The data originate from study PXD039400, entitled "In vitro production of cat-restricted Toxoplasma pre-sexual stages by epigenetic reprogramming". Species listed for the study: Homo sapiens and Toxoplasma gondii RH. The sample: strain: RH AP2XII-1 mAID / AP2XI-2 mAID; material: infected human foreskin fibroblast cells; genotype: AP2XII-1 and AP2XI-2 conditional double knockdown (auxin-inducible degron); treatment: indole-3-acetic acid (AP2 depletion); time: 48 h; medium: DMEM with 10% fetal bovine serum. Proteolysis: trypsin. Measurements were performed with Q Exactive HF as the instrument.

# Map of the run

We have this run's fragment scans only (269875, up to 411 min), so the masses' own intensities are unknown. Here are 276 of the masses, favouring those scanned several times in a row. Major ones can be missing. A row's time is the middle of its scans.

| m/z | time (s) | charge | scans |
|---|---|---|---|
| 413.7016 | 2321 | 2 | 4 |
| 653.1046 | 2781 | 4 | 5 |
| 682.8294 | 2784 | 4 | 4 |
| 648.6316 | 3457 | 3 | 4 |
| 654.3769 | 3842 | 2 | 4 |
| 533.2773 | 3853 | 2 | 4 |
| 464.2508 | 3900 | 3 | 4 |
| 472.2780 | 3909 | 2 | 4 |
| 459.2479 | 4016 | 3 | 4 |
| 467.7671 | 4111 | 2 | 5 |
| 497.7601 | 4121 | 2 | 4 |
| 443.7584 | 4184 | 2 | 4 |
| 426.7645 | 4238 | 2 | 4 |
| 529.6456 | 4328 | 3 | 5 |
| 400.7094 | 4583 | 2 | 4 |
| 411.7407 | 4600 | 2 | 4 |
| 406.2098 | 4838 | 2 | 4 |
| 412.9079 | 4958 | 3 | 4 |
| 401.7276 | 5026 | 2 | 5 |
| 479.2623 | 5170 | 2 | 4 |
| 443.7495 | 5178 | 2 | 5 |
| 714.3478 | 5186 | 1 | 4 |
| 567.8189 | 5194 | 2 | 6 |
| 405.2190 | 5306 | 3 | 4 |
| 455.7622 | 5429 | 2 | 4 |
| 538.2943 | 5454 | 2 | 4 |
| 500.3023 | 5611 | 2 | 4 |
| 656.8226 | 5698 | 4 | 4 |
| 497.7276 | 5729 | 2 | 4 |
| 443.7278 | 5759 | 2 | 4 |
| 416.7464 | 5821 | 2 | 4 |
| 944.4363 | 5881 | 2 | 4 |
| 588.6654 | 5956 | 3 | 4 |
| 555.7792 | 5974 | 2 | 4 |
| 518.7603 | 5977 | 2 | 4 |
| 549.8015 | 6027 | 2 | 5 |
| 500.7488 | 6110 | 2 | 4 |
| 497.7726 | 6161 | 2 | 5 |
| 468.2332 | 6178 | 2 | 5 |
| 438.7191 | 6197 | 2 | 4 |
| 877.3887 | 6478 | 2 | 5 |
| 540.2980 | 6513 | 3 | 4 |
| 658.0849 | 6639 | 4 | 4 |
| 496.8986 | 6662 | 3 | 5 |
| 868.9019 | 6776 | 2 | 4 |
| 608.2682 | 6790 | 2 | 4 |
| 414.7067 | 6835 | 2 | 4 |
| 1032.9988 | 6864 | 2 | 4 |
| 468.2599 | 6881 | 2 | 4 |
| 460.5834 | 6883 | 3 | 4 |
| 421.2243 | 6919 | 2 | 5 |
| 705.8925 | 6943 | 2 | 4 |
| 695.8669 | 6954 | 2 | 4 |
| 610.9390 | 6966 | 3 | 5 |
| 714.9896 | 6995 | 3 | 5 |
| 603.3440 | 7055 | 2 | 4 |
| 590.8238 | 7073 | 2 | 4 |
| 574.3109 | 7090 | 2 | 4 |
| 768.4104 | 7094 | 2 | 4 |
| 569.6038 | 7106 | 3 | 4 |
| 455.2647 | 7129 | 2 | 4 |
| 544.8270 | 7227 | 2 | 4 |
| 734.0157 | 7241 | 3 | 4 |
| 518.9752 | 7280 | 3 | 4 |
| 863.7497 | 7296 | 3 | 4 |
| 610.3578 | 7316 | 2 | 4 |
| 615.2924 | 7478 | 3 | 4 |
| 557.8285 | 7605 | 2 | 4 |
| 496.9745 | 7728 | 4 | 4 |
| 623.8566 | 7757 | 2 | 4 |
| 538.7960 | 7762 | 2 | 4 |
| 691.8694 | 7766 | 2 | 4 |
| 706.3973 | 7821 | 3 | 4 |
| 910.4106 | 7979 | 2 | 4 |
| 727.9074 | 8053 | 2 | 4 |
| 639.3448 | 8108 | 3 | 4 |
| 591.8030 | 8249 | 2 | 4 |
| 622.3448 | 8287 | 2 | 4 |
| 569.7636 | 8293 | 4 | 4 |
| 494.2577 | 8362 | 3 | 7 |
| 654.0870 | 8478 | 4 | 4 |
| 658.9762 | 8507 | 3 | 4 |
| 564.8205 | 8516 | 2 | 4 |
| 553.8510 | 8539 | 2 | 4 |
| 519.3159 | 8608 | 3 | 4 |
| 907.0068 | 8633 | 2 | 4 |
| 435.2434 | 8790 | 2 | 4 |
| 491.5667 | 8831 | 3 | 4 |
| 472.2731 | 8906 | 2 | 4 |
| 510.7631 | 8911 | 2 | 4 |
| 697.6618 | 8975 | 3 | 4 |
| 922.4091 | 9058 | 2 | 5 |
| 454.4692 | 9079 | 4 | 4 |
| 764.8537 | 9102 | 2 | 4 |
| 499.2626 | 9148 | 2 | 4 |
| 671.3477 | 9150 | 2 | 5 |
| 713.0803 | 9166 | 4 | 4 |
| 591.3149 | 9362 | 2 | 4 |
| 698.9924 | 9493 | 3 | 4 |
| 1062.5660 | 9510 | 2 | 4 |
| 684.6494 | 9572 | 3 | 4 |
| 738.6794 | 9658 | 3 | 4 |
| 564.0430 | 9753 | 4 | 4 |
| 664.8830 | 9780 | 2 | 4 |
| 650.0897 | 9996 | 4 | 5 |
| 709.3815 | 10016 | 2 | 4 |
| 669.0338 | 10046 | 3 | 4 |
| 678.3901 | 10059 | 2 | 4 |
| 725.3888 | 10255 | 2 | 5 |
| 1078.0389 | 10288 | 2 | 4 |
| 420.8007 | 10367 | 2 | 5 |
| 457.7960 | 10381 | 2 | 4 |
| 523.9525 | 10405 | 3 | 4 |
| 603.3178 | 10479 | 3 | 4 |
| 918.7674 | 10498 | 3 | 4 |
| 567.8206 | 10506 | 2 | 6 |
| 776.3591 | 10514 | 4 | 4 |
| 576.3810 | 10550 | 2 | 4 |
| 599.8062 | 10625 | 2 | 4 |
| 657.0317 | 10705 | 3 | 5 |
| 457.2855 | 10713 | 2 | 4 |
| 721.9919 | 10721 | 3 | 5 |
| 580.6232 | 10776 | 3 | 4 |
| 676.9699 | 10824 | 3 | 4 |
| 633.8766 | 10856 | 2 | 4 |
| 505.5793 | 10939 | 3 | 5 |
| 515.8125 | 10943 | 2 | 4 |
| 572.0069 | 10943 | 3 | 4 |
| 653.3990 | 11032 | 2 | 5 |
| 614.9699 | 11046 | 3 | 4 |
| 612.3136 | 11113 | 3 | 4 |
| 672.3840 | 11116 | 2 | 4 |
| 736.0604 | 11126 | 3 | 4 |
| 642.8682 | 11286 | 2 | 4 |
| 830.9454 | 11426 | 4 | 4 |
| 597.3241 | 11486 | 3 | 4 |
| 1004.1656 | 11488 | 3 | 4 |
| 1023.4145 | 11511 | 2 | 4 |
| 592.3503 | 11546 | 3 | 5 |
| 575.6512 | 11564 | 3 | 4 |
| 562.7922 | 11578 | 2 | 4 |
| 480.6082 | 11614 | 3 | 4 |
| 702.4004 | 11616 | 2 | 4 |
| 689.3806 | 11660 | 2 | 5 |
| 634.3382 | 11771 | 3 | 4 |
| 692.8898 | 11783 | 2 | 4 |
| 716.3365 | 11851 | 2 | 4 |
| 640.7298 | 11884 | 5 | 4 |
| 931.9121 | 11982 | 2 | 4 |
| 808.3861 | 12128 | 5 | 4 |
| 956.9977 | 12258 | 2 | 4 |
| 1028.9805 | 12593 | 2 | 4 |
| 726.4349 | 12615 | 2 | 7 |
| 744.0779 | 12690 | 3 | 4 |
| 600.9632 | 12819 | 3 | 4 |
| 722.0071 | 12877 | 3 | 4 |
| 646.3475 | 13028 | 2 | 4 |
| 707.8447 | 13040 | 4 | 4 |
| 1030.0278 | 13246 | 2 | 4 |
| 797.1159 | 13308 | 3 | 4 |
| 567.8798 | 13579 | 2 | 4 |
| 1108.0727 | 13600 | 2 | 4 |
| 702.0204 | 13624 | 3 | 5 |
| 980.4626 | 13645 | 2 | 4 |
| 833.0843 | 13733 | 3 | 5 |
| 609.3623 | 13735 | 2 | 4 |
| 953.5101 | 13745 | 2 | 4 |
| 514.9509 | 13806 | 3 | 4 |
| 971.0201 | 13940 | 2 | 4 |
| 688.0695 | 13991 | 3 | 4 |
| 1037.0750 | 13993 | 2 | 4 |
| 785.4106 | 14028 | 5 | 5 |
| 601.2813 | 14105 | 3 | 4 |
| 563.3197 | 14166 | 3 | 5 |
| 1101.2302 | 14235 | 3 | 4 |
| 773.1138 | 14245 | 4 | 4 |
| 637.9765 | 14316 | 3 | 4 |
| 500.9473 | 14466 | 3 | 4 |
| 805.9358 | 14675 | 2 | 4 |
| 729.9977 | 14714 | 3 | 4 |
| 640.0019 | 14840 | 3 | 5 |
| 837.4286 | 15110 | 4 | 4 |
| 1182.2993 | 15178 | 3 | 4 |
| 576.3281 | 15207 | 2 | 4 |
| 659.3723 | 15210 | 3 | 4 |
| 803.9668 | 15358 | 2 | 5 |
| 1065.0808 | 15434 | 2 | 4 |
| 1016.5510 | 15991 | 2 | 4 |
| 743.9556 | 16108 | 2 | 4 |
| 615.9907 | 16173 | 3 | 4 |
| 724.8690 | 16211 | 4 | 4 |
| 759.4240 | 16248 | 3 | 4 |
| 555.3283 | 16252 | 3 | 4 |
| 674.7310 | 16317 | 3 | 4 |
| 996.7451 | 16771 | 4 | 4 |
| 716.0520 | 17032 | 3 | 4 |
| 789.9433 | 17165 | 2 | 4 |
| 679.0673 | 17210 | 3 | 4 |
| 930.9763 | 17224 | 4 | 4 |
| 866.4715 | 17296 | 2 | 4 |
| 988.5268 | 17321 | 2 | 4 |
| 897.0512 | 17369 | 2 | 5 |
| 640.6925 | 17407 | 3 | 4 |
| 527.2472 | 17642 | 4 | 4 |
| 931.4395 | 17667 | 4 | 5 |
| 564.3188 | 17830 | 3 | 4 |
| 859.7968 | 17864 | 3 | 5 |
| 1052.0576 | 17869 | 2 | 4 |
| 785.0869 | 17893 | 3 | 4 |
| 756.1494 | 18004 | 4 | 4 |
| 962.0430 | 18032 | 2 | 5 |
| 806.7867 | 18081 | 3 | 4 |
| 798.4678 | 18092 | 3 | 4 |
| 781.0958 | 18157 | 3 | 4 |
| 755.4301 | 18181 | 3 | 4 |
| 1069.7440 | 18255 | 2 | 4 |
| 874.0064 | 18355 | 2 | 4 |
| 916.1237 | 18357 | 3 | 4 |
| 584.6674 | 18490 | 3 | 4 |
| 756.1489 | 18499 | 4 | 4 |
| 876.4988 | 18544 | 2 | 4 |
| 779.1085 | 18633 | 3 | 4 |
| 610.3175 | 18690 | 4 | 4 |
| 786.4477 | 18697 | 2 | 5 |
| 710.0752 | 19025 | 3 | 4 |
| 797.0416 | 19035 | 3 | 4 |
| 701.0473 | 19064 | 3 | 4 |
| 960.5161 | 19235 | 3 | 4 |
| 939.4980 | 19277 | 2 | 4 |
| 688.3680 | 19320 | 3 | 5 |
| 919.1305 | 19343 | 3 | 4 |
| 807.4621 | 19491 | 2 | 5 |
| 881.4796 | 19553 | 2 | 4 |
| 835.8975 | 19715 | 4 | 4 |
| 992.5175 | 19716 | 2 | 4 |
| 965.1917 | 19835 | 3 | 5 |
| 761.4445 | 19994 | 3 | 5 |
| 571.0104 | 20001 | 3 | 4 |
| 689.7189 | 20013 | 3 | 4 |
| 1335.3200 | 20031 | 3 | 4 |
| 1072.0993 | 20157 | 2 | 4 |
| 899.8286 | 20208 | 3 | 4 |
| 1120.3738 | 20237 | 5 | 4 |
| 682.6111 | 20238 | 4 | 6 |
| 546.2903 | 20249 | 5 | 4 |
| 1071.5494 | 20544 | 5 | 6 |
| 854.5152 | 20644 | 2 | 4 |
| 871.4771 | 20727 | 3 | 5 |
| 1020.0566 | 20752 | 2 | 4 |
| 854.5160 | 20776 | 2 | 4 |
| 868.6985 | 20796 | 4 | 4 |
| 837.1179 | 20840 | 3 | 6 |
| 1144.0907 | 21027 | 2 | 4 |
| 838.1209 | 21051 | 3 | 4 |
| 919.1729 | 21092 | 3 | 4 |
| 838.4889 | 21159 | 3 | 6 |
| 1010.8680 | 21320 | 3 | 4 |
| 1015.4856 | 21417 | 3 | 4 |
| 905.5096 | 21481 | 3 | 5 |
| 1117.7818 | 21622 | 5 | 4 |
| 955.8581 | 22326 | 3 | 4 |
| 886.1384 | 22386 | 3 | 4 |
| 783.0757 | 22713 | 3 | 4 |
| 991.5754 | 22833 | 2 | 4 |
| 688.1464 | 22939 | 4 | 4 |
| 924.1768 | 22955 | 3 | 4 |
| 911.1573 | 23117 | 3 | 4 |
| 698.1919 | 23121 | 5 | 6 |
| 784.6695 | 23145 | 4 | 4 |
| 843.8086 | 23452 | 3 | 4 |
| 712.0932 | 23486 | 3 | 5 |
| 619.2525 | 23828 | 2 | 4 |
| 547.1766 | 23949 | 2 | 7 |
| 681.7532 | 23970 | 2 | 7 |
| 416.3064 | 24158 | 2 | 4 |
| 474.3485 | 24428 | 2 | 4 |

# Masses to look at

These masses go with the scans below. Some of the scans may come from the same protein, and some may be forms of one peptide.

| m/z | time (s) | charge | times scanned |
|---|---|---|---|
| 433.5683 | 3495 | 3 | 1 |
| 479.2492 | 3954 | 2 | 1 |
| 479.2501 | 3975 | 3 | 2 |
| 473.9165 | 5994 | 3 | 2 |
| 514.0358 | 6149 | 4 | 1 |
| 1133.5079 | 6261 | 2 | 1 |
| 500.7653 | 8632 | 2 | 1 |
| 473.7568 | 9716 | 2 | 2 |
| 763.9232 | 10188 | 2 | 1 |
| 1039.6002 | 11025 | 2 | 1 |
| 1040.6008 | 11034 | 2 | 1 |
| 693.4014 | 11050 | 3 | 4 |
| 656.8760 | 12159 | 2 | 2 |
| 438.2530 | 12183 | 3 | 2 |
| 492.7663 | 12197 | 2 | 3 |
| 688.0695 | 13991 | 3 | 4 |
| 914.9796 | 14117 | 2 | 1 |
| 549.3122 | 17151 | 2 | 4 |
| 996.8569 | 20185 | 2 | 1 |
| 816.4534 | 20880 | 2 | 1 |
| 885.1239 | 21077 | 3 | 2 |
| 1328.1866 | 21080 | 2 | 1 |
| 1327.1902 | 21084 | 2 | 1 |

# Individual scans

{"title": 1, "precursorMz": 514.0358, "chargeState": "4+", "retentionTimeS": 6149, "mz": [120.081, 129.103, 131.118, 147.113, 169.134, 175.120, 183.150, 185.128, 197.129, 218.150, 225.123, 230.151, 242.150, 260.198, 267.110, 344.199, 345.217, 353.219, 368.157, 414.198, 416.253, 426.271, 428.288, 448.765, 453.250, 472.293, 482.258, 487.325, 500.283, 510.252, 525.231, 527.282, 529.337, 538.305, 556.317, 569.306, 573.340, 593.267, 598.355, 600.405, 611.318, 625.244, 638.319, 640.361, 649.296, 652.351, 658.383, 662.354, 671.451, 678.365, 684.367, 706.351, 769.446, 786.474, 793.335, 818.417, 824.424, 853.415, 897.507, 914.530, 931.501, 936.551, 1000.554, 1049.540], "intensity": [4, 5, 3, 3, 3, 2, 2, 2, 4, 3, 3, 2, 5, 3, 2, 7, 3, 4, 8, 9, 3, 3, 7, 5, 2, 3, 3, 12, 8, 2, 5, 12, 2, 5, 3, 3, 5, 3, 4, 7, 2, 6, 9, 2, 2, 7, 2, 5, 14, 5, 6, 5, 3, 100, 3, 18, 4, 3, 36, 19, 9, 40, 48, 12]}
Peptide candidates:
1) TKPVFITEHPQIM[Oxidation]SPLAK, probability 99%
Source protein: Lysine--tRNA ligase (BN1205_043580, B9Q018, Toxoplasma gondii)
Fragment ions: 147.113 [y1 +K], 218.150 [y2 +A], 428.288 [y4 +PL], 662.354 [y6 +M[Oxidation]S], 1000.554 [y9 +PQI], 569.306 [y10++ +H], 230.151 [b2 +TK], 426.271 [b4 +PV], 573.340 [b5 +F], 129.103 [y1-H2O], 598.355 [y6-CH4SO], 936.551 [y9-CH4SO], 556.317 [b5-NH3], 120.081 [imm(F)]
Probable co-eluting peptide: LQDAINILK (2+), giving 242.150 [b2], 260.198 [y2], 487.325 [y4], 600.405 [y5], 671.451 [y6], 786.474 [y7], 914.530 [y8]

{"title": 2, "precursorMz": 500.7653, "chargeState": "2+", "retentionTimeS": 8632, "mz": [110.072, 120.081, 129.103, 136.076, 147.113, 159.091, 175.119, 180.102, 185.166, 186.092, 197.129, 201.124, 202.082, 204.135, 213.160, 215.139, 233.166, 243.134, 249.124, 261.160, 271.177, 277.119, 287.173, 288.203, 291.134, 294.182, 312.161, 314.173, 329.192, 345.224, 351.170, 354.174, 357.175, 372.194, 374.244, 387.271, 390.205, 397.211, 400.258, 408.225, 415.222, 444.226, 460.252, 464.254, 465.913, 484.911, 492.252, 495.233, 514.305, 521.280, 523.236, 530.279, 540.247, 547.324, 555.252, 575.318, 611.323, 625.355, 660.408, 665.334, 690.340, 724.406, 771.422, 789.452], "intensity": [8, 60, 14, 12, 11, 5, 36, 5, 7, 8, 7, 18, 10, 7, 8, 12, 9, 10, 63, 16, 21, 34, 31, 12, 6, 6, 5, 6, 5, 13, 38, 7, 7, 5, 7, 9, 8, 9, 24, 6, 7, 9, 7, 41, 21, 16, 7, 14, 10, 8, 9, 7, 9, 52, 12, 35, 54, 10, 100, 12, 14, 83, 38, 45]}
Peptide candidates:
1) FELFLM[Oxidation]GK, probability 99%
Source protein: Lysine--tRNA ligase (BN1205_043580, B9Q018, Toxoplasma gondii)
Fragment ions: 147.113 [y1 +K], 204.135 [y2 +G], 351.170 [y3 +M[Oxidation]], 464.254 [y4 +L], 611.323 [y5 +F], 724.406 [y6 +L], 277.119 [b2 +FE], 390.205 [b3 +L], 129.103 [y1-H2O], 287.173 [y3-CH4SO], 400.258 [y4-CH4SO], 547.324 [y5-CH4SO], 660.408 [y6-CH4SO], 789.452 [y7-CH4SO], 372.194 [b3-H2O], 249.124 [a2], 492.252 [precursor-NH3++], 374.244 [int. LFL], 521.280 [int. LFLM[Oxidation]], 120.081 [imm(F)]

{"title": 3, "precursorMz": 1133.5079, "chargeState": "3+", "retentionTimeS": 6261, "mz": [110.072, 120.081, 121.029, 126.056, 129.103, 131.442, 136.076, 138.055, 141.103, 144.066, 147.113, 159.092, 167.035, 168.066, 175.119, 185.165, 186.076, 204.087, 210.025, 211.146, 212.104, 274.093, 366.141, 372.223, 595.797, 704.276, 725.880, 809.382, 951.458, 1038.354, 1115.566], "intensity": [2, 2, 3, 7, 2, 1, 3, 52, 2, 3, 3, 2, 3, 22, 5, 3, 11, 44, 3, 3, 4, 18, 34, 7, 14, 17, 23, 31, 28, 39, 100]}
Peptide candidates: unidentified

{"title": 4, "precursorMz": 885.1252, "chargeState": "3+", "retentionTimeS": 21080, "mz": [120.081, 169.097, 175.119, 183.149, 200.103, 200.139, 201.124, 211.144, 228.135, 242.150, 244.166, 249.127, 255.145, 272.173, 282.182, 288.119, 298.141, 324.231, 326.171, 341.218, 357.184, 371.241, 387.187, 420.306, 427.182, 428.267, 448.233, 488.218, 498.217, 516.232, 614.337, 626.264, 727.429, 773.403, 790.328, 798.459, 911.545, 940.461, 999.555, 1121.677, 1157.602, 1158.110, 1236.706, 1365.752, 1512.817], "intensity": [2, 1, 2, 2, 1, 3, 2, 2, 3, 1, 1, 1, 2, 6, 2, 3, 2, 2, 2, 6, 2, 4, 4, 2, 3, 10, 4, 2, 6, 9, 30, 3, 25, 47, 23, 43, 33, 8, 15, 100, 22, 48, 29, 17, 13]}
Peptide candidates:
1) EVSEAVQPAETFEDPLLALWGVPR, probability 99%
Source protein: Dihydrolipoamide acyltransferase, putative (BN1205_033060, A0A0F7USG9, Toxoplasma gondii)
Fragment ions: 175.119 [y1 +R], 272.173 [y2 +P], 371.241 [y3 +V], 428.267 [y4 +G], 614.337 [y5 +W], 727.429 [y6 +L], 798.459 [y7 +A], 911.545 [y8 +L], 1121.677 [y10 +PL], 1236.706 [y11 +D], 1365.752 [y12 +E], 1512.817 [y13 +F], 516.232 [b5], 255.145 [y2-NH3], 298.141 [b3-H2O], 427.182 [b4-H2O], 498.217 [b5-H2O], 201.124 [a2], 169.097 [int. PA], 183.149 [int. PL-CO], 200.139 [int. VQ-CO], 211.144 [int. PL], 228.135 [int. VQ], 288.119 [int. SEA], 324.231 [int. PLL], 326.171 [int. DPL], 387.187 [int. VSEA], 120.081 [imm(F)]

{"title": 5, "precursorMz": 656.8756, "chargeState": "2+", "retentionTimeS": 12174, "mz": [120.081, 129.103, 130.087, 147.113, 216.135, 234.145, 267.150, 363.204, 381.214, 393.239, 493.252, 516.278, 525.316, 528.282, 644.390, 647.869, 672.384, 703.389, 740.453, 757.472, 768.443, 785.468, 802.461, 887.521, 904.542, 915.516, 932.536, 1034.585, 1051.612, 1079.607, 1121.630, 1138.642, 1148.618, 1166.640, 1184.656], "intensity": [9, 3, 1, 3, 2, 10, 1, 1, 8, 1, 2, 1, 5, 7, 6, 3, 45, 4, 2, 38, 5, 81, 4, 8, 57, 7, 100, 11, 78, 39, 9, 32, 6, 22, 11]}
Peptide candidates:
1) RPLSAFIFFSK, probability 99%
Source protein: HMG (High mobility group) box domain-containing protein (BN1205_105875, A0A125YGS0, Toxoplasma gondii)
Fragment ions: 147.113 [y1 +K], 234.145 [y2 +S], 381.214 [y3 +F], 528.282 [y4 +F], 525.316 [b5], 672.384 [b6 +F], 785.468 [b7 +I], 393.239 [b7++], 932.536 [b8 +F], 1079.607 [b9 +F], 1166.640 [b10 +S], 129.103 [y1-H2O], 130.087 [y1-NH3], 216.135 [y2-H2O], 363.204 [y3-H2O], 1138.642 [y10-H2O], 768.443 [b7-NH3], 915.516 [b8-NH3], 1148.618 [b10-H2O], 644.390 [a6], 757.472 [a7], 904.542 [a8], 1051.612 [a9], 647.869 [precursor-H2O++], 120.081 [imm(F)]

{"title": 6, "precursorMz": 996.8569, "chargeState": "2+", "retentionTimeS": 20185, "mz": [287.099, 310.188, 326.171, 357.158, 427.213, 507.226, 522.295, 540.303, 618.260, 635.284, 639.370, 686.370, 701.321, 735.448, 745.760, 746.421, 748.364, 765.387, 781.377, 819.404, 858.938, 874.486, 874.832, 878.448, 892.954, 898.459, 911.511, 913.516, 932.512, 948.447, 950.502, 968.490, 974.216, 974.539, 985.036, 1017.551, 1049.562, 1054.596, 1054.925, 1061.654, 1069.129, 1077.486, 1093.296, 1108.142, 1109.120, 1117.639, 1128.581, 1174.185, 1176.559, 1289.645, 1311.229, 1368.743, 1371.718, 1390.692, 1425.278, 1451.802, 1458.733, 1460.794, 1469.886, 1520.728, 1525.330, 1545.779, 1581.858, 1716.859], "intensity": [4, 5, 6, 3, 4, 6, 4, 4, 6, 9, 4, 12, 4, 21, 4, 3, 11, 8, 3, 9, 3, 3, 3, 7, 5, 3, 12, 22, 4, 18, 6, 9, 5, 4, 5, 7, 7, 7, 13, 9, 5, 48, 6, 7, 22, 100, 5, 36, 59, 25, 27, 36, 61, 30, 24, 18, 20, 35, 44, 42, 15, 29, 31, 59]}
Peptide candidates: not identified

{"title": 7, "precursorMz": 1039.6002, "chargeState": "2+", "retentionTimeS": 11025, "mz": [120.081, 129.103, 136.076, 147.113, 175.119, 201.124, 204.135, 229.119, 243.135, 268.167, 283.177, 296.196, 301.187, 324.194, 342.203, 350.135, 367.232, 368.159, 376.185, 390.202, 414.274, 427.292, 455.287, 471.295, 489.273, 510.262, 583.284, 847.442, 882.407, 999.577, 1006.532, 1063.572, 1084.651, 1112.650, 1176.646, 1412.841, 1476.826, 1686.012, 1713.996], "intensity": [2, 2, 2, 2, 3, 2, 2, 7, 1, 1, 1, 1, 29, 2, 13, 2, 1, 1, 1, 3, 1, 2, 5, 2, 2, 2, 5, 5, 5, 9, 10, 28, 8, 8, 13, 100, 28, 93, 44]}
Peptide candidates:
1) EVILFPAM[Oxidation]RPQPLVGIPGK, probability 99%
Source protein: Lysine--tRNA ligase (BN1205_043580, B9Q018, Toxoplasma gondii)
Fragment ions: 147.113 [y1 +K], 204.135 [y2 +G], 301.187 [y3 +P], 414.274 [y4 +I], 471.295 [y5 +G], 1476.826 [y14], 229.119 [b2 +EV], 342.203 [b3 +I], 455.287 [b4 +L], 129.103 [y1-H2O], 283.177 [y3-H2O], 1412.841 [y14-CH4SO], 324.194 [b3-H2O], 201.124 [a2], 427.292 [a4], 268.167 [int. GIP], 367.232 [int. PLVG], 120.081 [imm(F)]

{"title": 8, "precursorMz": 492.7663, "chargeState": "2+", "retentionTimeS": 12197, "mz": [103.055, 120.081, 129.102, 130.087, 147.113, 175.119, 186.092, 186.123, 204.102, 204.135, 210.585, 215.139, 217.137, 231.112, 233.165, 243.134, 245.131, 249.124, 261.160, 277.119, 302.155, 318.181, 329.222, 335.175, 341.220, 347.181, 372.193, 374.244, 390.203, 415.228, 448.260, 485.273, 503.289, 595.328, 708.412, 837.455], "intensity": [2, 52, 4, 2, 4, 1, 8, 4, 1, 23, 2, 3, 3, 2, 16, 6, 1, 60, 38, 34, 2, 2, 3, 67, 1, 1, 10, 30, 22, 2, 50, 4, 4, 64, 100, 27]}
Relative to scan 2, this peptide measures about 16.00 Da lighter. Shared peaks include that scan's b2, b3, y1 and y2. Shifted by that mass: that scan's y3 to 335.175, y4 to 448.260, y5 to 595.328, y6 to 708.412.
Peptide candidates:
1) FELFLMGK, probability 99%
Source protein: Lysine--tRNA ligase (BN1205_043580, B9Q018, Toxoplasma gondii)
Fragment ions: 147.113 [y1 +K], 204.135 [y2 +G], 335.175 [y3 +M], 448.260 [y4 +L], 595.328 [y5 +F], 708.412 [y6 +L], 837.455 [y7 +E], 277.119 [b2 +FE], 390.203 [b3 +L], 129.102 [y1-H2O], 130.087 [y1-NH3], 186.123 [y2-H2O], 372.193 [b3-H2O], 249.124 [a2], 215.139 [int. EL-CO], 217.137 [int. LM-CO], 233.165 [int. LF-CO], 243.134 [int. EL], 245.131 [int. LM], 261.160 [int. LF], 302.155 [int. LMG], 374.244 [int. LFL], 503.289 [int. ELFL], 120.081 [imm(F)]

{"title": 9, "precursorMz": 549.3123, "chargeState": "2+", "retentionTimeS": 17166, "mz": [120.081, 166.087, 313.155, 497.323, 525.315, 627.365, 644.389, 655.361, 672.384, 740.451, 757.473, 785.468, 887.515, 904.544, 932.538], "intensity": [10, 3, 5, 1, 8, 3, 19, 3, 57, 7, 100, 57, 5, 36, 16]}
Against scan 5, the neutral mass is about 215.13 Da lighter. Shared peaks include scan 5's b5, b6, b7 and b8. Shifted by that mass: that scan's y3 to 166.087 (y1 here), y4 to 313.155 (y2 here).
Peptide candidates:
1) RPLSAFIFF, probability 99%
Source protein: HMG (High mobility group) box domain-containing protein (BN1205_105875, A0A125YGS0, Toxoplasma gondii)
Fragment ions: 166.087 [y1 +F], 313.155 [y2 +F], 525.315 [b5], 672.384 [b6 +F], 785.468 [b7 +I], 932.538 [b8 +F], 655.361 [b6-NH3], 497.323 [a5], 644.389 [a6], 757.473 [a7], 904.544 [a8], 120.081 [imm(F)]

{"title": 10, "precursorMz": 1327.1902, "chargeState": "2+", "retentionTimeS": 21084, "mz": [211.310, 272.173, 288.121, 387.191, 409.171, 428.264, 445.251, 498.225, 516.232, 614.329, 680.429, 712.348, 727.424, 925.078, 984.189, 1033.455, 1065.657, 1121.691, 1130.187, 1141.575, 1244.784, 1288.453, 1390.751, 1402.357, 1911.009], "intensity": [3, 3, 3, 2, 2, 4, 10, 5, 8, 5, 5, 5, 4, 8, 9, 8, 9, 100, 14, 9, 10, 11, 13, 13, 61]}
The same neutral mass as scan 4, in a different charge state and at about the same time. Recurring here: scan 4's b5, y2, y4, y6 and y10.
Peptide candidates:
1) EVSEAVQPAETFEDPLLALWGVPR, probability 90%
Source protein: Dihydrolipoamide acyltransferase, putative (BN1205_033060, A0A0F7USG9, Toxoplasma gondii)
Fragment ions: 272.173 [y2 +PR], 428.264 [y4 +GV], 727.424 [y6 +LW], 1121.691 [y10], 1911.009 [y17], 516.232 [b5], 498.225 [b5-H2O], 288.121 [int. SEA], 387.191 [int. VSEA]

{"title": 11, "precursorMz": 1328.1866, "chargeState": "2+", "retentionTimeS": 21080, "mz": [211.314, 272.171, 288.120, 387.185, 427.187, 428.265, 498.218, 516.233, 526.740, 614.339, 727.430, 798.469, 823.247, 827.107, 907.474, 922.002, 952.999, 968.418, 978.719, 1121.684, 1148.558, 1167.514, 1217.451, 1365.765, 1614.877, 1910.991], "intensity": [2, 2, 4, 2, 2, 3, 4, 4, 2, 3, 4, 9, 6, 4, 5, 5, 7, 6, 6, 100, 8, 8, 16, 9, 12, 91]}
Peptide candidates:
1) EVSEAVQPAETFEDPLLALWGVPR isolated at M+2, probability 90%
Source protein: Dihydrolipoamide acyltransferase, putative (BN1205_033060, A0A0F7USG9, Toxoplasma gondii)
Fragment ions: 272.171 [y2 +PR], 428.265 [y4 +GV], 614.339 [y5 +W], 727.430 [y6 +L], 798.469 [y7 +A], 1121.684 [y10 +PLL], 1365.765 [y12 +ED], 907.474 [y16++], 1910.991 [y17 +P], 516.233 [b5], 427.187 [b4-H2O], 498.218 [b5-H2O], 288.120 [int. SEA]

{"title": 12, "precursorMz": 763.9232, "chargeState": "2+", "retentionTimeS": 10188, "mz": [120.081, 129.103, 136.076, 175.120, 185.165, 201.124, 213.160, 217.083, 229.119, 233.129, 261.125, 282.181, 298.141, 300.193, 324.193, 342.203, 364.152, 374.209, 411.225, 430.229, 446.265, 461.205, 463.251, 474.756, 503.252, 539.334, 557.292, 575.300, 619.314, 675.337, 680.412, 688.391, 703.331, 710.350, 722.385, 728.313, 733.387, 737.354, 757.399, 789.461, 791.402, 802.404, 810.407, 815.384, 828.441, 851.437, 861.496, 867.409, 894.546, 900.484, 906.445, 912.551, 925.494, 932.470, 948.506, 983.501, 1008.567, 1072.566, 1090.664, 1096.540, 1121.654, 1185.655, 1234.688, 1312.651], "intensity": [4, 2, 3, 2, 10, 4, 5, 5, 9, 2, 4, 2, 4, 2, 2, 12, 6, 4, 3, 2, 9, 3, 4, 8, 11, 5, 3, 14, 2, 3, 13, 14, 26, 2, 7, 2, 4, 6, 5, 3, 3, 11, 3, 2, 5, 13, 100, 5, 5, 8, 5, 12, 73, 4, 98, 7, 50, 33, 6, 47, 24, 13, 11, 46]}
Peptide candidates:
1) EVILFPAM[Oxidation]RPQPL, probability 95%
Source protein: Lysine--tRNA ligase (BN1205_043580, B9Q018, Toxoplasma gondii)
Fragment ions: 757.399 [y6], 828.441 [y7 +A], 925.494 [y8 +P], 463.251 [y8++], 1072.566 [y9 +F], 1185.655 [y10 +L], 229.119 [b2 +EV], 342.203 [b3 +I], 861.496 [y8-CH4SO], 1008.567 [y9-CH4SO], 1121.654 [y10-CH4SO], 324.193 [b3-H2O], 201.124 [a2], 120.081 [imm(F)]

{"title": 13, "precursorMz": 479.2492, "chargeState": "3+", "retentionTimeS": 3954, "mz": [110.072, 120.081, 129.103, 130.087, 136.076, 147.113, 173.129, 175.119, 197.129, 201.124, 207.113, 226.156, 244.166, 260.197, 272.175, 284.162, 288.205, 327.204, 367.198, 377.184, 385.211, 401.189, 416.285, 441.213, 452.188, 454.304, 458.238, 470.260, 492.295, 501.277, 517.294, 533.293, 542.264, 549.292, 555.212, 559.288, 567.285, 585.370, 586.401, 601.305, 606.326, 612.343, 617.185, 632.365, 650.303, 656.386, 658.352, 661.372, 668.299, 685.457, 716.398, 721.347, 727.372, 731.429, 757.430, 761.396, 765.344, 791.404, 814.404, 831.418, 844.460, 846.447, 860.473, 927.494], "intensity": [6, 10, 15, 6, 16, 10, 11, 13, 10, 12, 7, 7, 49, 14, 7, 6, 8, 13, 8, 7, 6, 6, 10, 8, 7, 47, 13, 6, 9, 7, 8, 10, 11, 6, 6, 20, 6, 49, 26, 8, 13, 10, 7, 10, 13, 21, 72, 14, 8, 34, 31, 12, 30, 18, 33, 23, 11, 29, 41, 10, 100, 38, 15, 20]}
Peptide candidates:
1) LTM[Oxidation]FLSDHNTIK, probability 90%
Source protein: Lysine--tRNA ligase (BN1205_043580, B9Q018, Toxoplasma gondii)
Fragment ions: 147.113 [y1 +K], 260.197 [y2 +I], 612.343 [y5 +HNT], 727.372 [y6 +D], 814.404 [y7 +S], 927.494 [y8 +L], 129.103 [y1-H2O], 130.087 [y1-NH3], 197.129 [b2-H2O], 110.072 [imm(H)], 120.081 [imm(F)]
Probable co-eluting peptide: ISTAMPIPK (2+), giving 201.124 [b2], 244.166 [y2], 454.304 [y4], 601.305 [b6], 757.430 [y7], 844.460 [y8]

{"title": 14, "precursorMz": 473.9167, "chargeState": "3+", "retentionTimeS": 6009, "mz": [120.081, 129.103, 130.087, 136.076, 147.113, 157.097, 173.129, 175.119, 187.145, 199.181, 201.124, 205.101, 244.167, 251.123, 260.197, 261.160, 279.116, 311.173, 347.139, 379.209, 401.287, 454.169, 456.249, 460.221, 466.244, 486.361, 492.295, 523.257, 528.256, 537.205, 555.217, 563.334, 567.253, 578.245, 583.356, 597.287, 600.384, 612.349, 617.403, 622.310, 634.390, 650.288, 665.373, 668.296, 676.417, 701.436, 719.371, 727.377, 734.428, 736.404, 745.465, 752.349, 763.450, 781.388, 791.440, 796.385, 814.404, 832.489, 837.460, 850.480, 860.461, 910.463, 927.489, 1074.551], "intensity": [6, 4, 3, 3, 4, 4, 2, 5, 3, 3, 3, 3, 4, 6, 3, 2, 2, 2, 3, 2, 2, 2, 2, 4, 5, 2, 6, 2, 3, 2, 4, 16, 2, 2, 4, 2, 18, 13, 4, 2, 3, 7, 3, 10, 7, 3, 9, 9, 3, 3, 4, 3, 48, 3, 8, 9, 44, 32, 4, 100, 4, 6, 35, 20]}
Compared with scan 13, the neutral mass is about 16.00 Da lighter. Recurring here: scan 13's y1, y2, y5, y6, y7 and y8.
Peptide candidates:
1) LTMFLSDHNTIK, probability 99%
Source protein: Lysine--tRNA ligase (BN1205_043580, B9Q018, Toxoplasma gondii)
Fragment ions: 147.113 [y1 +K], 260.197 [y2 +I], 612.349 [y5 +HNT], 727.377 [y6 +D], 814.404 [y7 +S], 927.489 [y8 +L], 1074.551 [y9 +F], 129.103 [y1-H2O], 130.087 [y1-NH3], 796.385 [y7-H2O], 910.463 [y8-NH3], 187.145 [a2], 454.169 [int. SDHN], 466.244 [int. HNTI], 120.081 [imm(F)]
Probable co-eluting peptide: LSQMLIIK (2+), giving 201.124 [b2], 460.221 [b4], 486.361 [y4], 617.403 [y5], 745.465 [y6]

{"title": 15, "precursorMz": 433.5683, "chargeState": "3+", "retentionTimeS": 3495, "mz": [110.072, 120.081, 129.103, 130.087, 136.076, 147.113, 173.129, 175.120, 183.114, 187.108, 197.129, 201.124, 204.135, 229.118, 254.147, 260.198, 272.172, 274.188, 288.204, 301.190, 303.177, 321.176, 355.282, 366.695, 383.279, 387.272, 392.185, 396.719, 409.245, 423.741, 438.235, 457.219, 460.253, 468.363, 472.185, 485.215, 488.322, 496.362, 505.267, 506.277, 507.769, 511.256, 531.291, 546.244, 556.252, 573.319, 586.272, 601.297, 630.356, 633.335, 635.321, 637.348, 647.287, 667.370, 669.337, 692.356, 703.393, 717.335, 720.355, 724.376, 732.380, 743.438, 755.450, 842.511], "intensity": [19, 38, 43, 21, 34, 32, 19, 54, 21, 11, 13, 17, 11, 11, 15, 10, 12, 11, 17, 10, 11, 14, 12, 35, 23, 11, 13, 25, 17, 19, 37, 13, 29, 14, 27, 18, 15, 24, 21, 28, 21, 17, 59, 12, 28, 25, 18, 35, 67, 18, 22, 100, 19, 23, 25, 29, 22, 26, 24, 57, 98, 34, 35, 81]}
Peptide candidates:
1) PYSHALVAGIDR, probability 90%
Fragment ions: 175.120 [y1 +R], 460.253 [y4 +GID], 531.291 [y5 +A], 630.356 [y6 +V], 743.438 [y7 +L], 485.215 [b4], 556.252 [b5 +A], 669.337 [b6 +L], 457.219 [a4], 110.072 [imm(H)], 136.076 [imm(Y)]

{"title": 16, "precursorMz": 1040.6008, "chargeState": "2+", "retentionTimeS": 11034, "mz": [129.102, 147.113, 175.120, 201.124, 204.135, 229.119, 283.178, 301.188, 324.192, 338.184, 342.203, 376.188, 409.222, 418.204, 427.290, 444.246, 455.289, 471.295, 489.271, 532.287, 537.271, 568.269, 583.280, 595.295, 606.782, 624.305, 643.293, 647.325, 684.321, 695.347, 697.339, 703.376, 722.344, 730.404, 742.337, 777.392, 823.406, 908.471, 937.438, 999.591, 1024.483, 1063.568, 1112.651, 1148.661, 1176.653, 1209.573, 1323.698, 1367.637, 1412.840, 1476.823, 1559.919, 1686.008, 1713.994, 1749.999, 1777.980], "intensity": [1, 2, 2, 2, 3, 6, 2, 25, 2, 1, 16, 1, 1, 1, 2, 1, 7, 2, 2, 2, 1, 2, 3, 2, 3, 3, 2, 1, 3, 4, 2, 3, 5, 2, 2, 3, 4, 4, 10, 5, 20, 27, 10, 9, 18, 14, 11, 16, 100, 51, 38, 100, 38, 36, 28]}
Peptide candidates:
1) EVILFPAM[Oxidation]RPQPLVGIPGK isolated at M+2, probability 90%
Source protein: Lysine--tRNA ligase (BN1205_043580, B9Q018, Toxoplasma gondii)
Fragment ions: 147.113 [y1 +K], 204.135 [y2 +G], 301.188 [y3 +P], 471.295 [y5 +GI], 1476.823 [y14], 229.119 [b2 +EV], 342.203 [b3 +I], 455.289 [b4 +L], 129.102 [y1-H2O], 283.178 [y3-H2O], 1412.840 [y14-CH4SO], 730.404 [y14-NH3++], 324.192 [b3-H2O], 201.124 [a2], 427.290 [a4]

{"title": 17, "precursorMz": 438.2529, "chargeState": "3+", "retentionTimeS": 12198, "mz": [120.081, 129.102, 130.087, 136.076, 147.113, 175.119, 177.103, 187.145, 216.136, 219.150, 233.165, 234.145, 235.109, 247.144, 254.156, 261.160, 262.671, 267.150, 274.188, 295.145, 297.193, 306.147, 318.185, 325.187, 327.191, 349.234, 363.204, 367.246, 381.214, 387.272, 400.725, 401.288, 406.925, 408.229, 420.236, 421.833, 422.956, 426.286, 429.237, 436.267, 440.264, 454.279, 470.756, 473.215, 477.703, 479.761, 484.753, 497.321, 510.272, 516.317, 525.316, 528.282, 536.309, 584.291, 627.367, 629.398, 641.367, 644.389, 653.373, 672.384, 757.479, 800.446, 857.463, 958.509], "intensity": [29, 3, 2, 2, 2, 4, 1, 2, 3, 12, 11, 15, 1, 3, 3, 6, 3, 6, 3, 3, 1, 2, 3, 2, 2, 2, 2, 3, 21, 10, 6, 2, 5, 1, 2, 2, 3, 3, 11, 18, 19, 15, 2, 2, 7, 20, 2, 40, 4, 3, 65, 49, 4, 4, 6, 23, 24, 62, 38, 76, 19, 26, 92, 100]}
Same neutral mass as scan 5, at another charge and at about the same time. Shared peaks include that scan's b5, b6, y1, y2, y3 and y4.
Peptide candidates:
1) RPLSAFIFFSK, probability 99%
Source protein: HMG (High mobility group) box domain-containing protein (BN1205_105875, A0A125YGS0, Toxoplasma gondii)
Fragment ions: 147.113 [y1 +K], 234.145 [y2 +S], 381.214 [y3 +F], 528.282 [y4 +F], 641.367 [y5 +I], 367.246 [b3 +RPL], 454.279 [b4 +S], 525.316 [b5 +A], 672.384 [b6 +F], 129.102 [y1-H2O], 130.087 [y1-NH3], 216.136 [y2-H2O], 363.204 [y3-H2O], 510.272 [y4-H2O], 349.234 [b3-H2O], 175.119 [b3-H2O++], 436.267 [b4-H2O], 426.286 [a4], 497.321 [a5], 644.389 [a6], 306.147 [int. SAF], 408.229 [int. FIF], 120.081 [imm(F)]

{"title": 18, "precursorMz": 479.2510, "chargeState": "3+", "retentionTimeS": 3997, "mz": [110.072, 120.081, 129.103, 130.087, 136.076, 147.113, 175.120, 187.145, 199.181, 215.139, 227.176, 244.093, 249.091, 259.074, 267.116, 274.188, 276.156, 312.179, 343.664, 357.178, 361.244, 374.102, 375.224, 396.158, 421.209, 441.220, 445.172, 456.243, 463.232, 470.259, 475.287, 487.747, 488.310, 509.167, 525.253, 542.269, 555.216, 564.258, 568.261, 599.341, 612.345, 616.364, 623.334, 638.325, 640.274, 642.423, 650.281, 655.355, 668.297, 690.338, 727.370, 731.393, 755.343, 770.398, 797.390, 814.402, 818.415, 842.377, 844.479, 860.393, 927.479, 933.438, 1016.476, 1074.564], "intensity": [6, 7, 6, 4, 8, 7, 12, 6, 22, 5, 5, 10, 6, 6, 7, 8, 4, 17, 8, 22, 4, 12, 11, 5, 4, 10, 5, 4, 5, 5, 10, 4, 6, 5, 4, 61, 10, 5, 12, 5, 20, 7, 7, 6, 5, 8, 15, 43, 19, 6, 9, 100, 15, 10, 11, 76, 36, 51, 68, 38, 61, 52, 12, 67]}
The same precursor as scan 13. Shared peaks include that scan's y1, y5, y6, y7 and y8.
Peptide candidates:
1) LTM[Oxidation]FLSDHNTIK, probability 90%
Source protein: Lysine--tRNA ligase (BN1205_043580, B9Q018, Toxoplasma gondii)
Fragment ions: 147.113 [y1 +K], 361.244 [y3 +TI], 475.287 [y4 +N], 612.345 [y5 +H], 727.370 [y6 +D], 814.402 [y7 +S], 927.479 [y8 +L], 1074.564 [y9 +F], 215.139 [b2 +LT], 129.103 [y1-H2O], 130.087 [y1-NH3], 187.145 [a2], 396.158 [int. TM[Oxidation]F], 110.072 [imm(H)], 120.081 [imm(F)]

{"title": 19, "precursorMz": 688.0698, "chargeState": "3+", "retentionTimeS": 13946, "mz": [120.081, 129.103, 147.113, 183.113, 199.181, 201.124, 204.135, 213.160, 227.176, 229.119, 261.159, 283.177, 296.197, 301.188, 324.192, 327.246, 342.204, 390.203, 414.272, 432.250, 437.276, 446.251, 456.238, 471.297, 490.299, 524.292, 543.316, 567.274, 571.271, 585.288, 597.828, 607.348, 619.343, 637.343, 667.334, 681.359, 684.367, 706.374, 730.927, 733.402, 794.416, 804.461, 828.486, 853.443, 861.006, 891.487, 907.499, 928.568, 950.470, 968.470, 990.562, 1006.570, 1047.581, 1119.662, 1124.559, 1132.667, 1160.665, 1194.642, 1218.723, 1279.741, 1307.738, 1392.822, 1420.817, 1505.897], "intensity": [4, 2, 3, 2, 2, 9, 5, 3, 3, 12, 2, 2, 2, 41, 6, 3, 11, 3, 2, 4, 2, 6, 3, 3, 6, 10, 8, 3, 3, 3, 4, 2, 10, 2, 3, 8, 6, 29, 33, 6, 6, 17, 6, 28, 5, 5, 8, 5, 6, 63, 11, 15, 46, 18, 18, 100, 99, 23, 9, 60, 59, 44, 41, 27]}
Against scan 7, this peptide measures about 16.00 Da lighter. The peaks in common include scan 7's b2, b3, y1, y2, y3, y4 and y5.
Peptide candidates:
1) EVILFPAMRPQPLVGIPGK, probability 99%
Source protein: Lysine--tRNA ligase (BN1205_043580, B9Q018, Toxoplasma gondii)
Fragment ions: 147.113 [y1 +K], 204.135 [y2 +G], 301.188 [y3 +P], 414.272 [y4 +I], 471.297 [y5 +G], 730.927 [y14++], 804.461 [y15++ +F], 861.006 [y16++ +L], 229.119 [b2 +EV], 342.204 [b3 +I], 129.103 [y1-H2O], 283.177 [y3-H2O], 324.192 [b3-H2O], 437.276 [b4-H2O], 201.124 [a2], 120.081 [imm(F)]

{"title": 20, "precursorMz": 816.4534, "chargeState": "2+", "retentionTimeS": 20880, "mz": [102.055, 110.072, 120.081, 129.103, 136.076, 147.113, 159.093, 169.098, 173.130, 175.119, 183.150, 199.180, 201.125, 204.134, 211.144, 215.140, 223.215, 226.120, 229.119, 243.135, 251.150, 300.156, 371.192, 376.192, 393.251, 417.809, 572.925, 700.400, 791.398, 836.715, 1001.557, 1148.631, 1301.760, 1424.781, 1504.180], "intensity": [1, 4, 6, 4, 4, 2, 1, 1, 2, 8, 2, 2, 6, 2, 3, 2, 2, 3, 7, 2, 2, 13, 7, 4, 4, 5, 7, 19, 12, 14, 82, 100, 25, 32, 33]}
Peptide candidates:
1) DLAALFTSLPLSLDR, probability 99%
Source protein: AAA family ATPase, putative (BN1205_096400, A0A125YHK3, Toxoplasma gondii)
Fragment ions: 175.119 [y1 +R], 700.400 [y6], 1001.557 [y9 +TSL], 1148.631 [y10 +F], 229.119 [b2 +DL], 300.156 [b3 +A], 371.192 [b4 +A], 201.125 [a2], 183.150 [int. LP-CO], 211.144 [int. LP], 120.081 [imm(F)]

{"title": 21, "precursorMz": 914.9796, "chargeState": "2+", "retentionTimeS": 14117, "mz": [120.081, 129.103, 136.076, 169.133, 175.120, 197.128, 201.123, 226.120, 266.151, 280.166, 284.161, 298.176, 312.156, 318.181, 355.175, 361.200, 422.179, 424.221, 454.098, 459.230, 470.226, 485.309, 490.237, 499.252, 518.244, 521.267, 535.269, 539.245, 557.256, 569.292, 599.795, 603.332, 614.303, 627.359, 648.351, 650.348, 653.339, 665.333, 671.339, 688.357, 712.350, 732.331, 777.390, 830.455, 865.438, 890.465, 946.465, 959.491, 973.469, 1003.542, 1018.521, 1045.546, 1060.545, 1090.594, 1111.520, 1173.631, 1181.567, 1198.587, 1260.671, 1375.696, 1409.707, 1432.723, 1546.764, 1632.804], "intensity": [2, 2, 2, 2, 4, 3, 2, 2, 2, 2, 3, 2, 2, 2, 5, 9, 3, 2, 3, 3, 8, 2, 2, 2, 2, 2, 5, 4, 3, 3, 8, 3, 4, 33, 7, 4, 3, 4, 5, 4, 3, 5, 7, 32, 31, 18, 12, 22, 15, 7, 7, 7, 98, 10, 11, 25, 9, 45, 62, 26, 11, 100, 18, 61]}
Peptide candidates:
1) VPSLGDSITEGGLLEWR, probability 99%
Source protein: Dihydrolipoamide acyltransferase, putative (BN1205_033060, A0A0F7USG9, Toxoplasma gondii)
Fragment ions: 175.120 [y1 +R], 361.200 [y2 +W], 490.237 [y3 +E], 603.332 [y4 +L], 830.455 [y7 +GGL], 959.491 [y8 +E], 1060.545 [y9 +T], 1173.631 [y10 +I], 1260.671 [y11 +S], 1375.696 [y12 +D], 688.357 [y12++], 1432.723 [y13 +G], 1632.804 [y15 +SL], 865.438 [y16++ +P], 197.128 [b2 +VP], 284.161 [b3 +S], 569.292 [b6 +LGD], 266.151 [b3-H2O], 169.133 [a2], 201.123 [int. SL], 280.166 [int. PSL-H2O], 298.176 [int. PSL], 470.226 [int. PSLGD], 557.256 [int. PSLGDS]

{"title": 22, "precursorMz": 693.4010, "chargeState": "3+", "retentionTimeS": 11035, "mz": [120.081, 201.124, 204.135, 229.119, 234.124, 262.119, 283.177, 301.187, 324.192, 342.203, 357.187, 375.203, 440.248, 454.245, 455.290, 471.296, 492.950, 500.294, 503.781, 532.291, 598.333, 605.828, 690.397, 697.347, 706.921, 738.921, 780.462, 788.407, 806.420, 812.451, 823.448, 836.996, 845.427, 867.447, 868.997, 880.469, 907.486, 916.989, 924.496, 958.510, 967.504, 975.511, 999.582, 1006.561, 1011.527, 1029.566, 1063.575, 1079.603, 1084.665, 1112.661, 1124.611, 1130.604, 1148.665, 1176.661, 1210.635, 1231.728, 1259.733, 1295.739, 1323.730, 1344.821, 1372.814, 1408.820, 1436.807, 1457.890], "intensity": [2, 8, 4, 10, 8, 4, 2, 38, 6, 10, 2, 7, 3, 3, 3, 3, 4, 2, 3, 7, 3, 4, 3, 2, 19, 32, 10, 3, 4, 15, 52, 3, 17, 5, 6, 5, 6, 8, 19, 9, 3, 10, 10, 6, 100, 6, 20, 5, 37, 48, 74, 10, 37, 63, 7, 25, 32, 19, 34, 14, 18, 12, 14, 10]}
Same neutral mass as scan 7, at another charge and at about the same time. Recurring here: that scan's b2, b3, b4, y2, y3 and y5.
Peptide candidates:
1) EVILFPAM[Oxidation]RPQPLVGIPGK, probability 90%
Source protein: Lysine--tRNA ligase (BN1205_043580, B9Q018, Toxoplasma gondii)
Fragment ions: 204.135 [y2 +GK], 301.187 [y3 +P], 471.296 [y5 +GI], 690.397 [y13++], 738.921 [y14++ +P], 812.451 [y15++ +F], 868.997 [y16++ +L], 229.119 [b2 +EV], 342.203 [b3 +I], 455.290 [b4 +L], 283.177 [y3-H2O], 706.921 [y14-CH4SO++], 780.462 [y15-CH4SO++], 836.996 [y16-CH4SO++], 324.192 [b3-H2O], 201.124 [a2], 120.081 [imm(F)]

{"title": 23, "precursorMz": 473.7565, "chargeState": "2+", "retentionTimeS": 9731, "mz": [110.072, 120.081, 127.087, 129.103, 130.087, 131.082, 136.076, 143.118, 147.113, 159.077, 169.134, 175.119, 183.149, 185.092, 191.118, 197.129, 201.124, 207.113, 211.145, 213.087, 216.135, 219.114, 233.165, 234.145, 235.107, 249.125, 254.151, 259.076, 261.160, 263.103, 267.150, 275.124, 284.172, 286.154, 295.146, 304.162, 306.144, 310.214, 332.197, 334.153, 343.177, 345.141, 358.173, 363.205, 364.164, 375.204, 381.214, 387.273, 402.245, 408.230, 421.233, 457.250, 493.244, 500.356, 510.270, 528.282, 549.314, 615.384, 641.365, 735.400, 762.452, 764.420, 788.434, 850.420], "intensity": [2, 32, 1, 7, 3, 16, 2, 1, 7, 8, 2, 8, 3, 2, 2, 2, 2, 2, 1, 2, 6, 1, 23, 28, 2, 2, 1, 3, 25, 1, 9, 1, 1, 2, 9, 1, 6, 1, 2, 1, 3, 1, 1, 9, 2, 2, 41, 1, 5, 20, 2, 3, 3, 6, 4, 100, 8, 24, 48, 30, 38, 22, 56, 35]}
Against scan 5, the neutral mass is about 366.24 Da lighter. Recurring here: that scan's y1, y2, y3 and y4. Shifted by that mass: that scan's b5 to 159.077 (b2 here), b6 to 306.144 (b3 here).
Peptide candidates:
1) SAFIFFSK, probability 99%
Source protein: HMG (High mobility group) box domain-containing protein (BN1205_105875, A0A125YGS0, Toxoplasma gondii)
Fragment ions: 147.113 [y1 +K], 234.145 [y2 +S], 381.214 [y3 +F], 528.282 [y4 +F], 641.365 [y5 +I], 788.434 [y6 +F], 159.077 [b2 +SA], 306.144 [b3 +F], 129.103 [y1-H2O], 130.087 [y1-NH3], 216.135 [y2-H2O], 363.205 [y3-H2O], 510.270 [y4-H2O], 421.233 [y7-H2O++], 131.082 [a2], 191.118 [int. AF-CO], 207.113 [int. FS-CO], 219.114 [int. AF], 233.165 [int. FI-CO], 235.107 [int. FS], 261.160 [int. FI], 267.150 [int. FF-CO], 295.146 [int. FF], 332.197 [int. AFI], 408.230 [int. FIF], 120.081 [imm(F)]

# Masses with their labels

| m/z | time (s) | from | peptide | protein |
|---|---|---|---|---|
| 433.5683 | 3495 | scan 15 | PYSHALVAGIDR | - |
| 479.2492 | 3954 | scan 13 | LTM[Oxidation]FLSDHNTIK | Lysine--tRNA ligase (B9Q018) |
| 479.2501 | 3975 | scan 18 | LTM[Oxidation]FLSDHNTIK | Lysine--tRNA ligase (B9Q018) |
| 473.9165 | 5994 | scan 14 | LTMFLSDHNTIK | Lysine--tRNA ligase (B9Q018) |
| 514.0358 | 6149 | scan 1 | TKPVFITEHPQIM[Oxidation]SPLAK | Lysine--tRNA ligase (B9Q018) |
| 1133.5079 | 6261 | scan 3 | not assigned | - |
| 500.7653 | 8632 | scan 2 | FELFLM[Oxidation]GK | Lysine--tRNA ligase (B9Q018) |
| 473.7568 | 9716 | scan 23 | SAFIFFSK | HMG (High mobility group) box domain-containing protein (A0A125YGS0) |
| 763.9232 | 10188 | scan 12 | EVILFPAM[Oxidation]RPQPL | Lysine--tRNA ligase (B9Q018) |
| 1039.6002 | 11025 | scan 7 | EVILFPAM[Oxidation]RPQPLVGIPGK | Lysine--tRNA ligase (B9Q018) |
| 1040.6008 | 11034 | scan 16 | EVILFPAM[Oxidation]RPQPLVGIPGK isolated at M+2 | Lysine--tRNA ligase (B9Q018) |
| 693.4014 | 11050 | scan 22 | EVILFPAM[Oxidation]RPQPLVGIPGK | Lysine--tRNA ligase (B9Q018) |
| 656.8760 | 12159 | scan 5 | RPLSAFIFFSK | HMG (High mobility group) box domain-containing protein (A0A125YGS0) |
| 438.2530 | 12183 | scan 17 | RPLSAFIFFSK | HMG (High mobility group) box domain-containing protein (A0A125YGS0) |
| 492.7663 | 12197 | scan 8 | FELFLMGK | Lysine--tRNA ligase (B9Q018) |
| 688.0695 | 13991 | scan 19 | EVILFPAMRPQPLVGIPGK | Lysine--tRNA ligase (B9Q018) |
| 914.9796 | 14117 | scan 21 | VPSLGDSITEGGLLEWR | Dihydrolipoamide acyltransferase, putative (A0A0F7USG9) |
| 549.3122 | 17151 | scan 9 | RPLSAFIFF | HMG (High mobility group) box domain-containing protein (A0A125YGS0) |
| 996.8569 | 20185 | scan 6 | not assigned | - |
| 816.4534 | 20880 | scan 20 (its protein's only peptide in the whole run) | DLAALFTSLPLSLDR | AAA family ATPase, putative (A0A125YHK3) (rests on one peptide) |
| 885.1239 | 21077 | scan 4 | EVSEAVQPAETFEDPLLALWGVPR | Dihydrolipoamide acyltransferase, putative (A0A0F7USG9) |
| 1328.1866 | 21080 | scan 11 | EVSEAVQPAETFEDPLLALWGVPR isolated at M+2 | Dihydrolipoamide acyltransferase, putative (A0A0F7USG9) |
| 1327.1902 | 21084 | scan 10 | EVSEAVQPAETFEDPLLALWGVPR | Dihydrolipoamide acyltransferase, putative (A0A0F7USG9) |

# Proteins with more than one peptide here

- Scans 1, 2, 7, 8, 12, 13, 14, 16, 18, 19 and 22: 5 peptides of Lysine--tRNA ligase (BN1205_043580, B9Q018, Toxoplasma gondii). These scans cover residues 515-532, 544-551 and 612-642 of its 658 residues.
- Scans 4, 10, 11 and 21: 2 peptides of Dihydrolipoamide acyltransferase, putative (BN1205_033060, A0A0F7USG9, Toxoplasma gondii). These scans cover residues 237-253 and 397-420 of its 470 residues.
- Scans 5, 9, 17 and 23: 3 peptides of HMG (High mobility group) box domain-containing protein (BN1205_105875, A0A125YGS0, Toxoplasma gondii). These scans cover residues 22-32 of its 94 residues.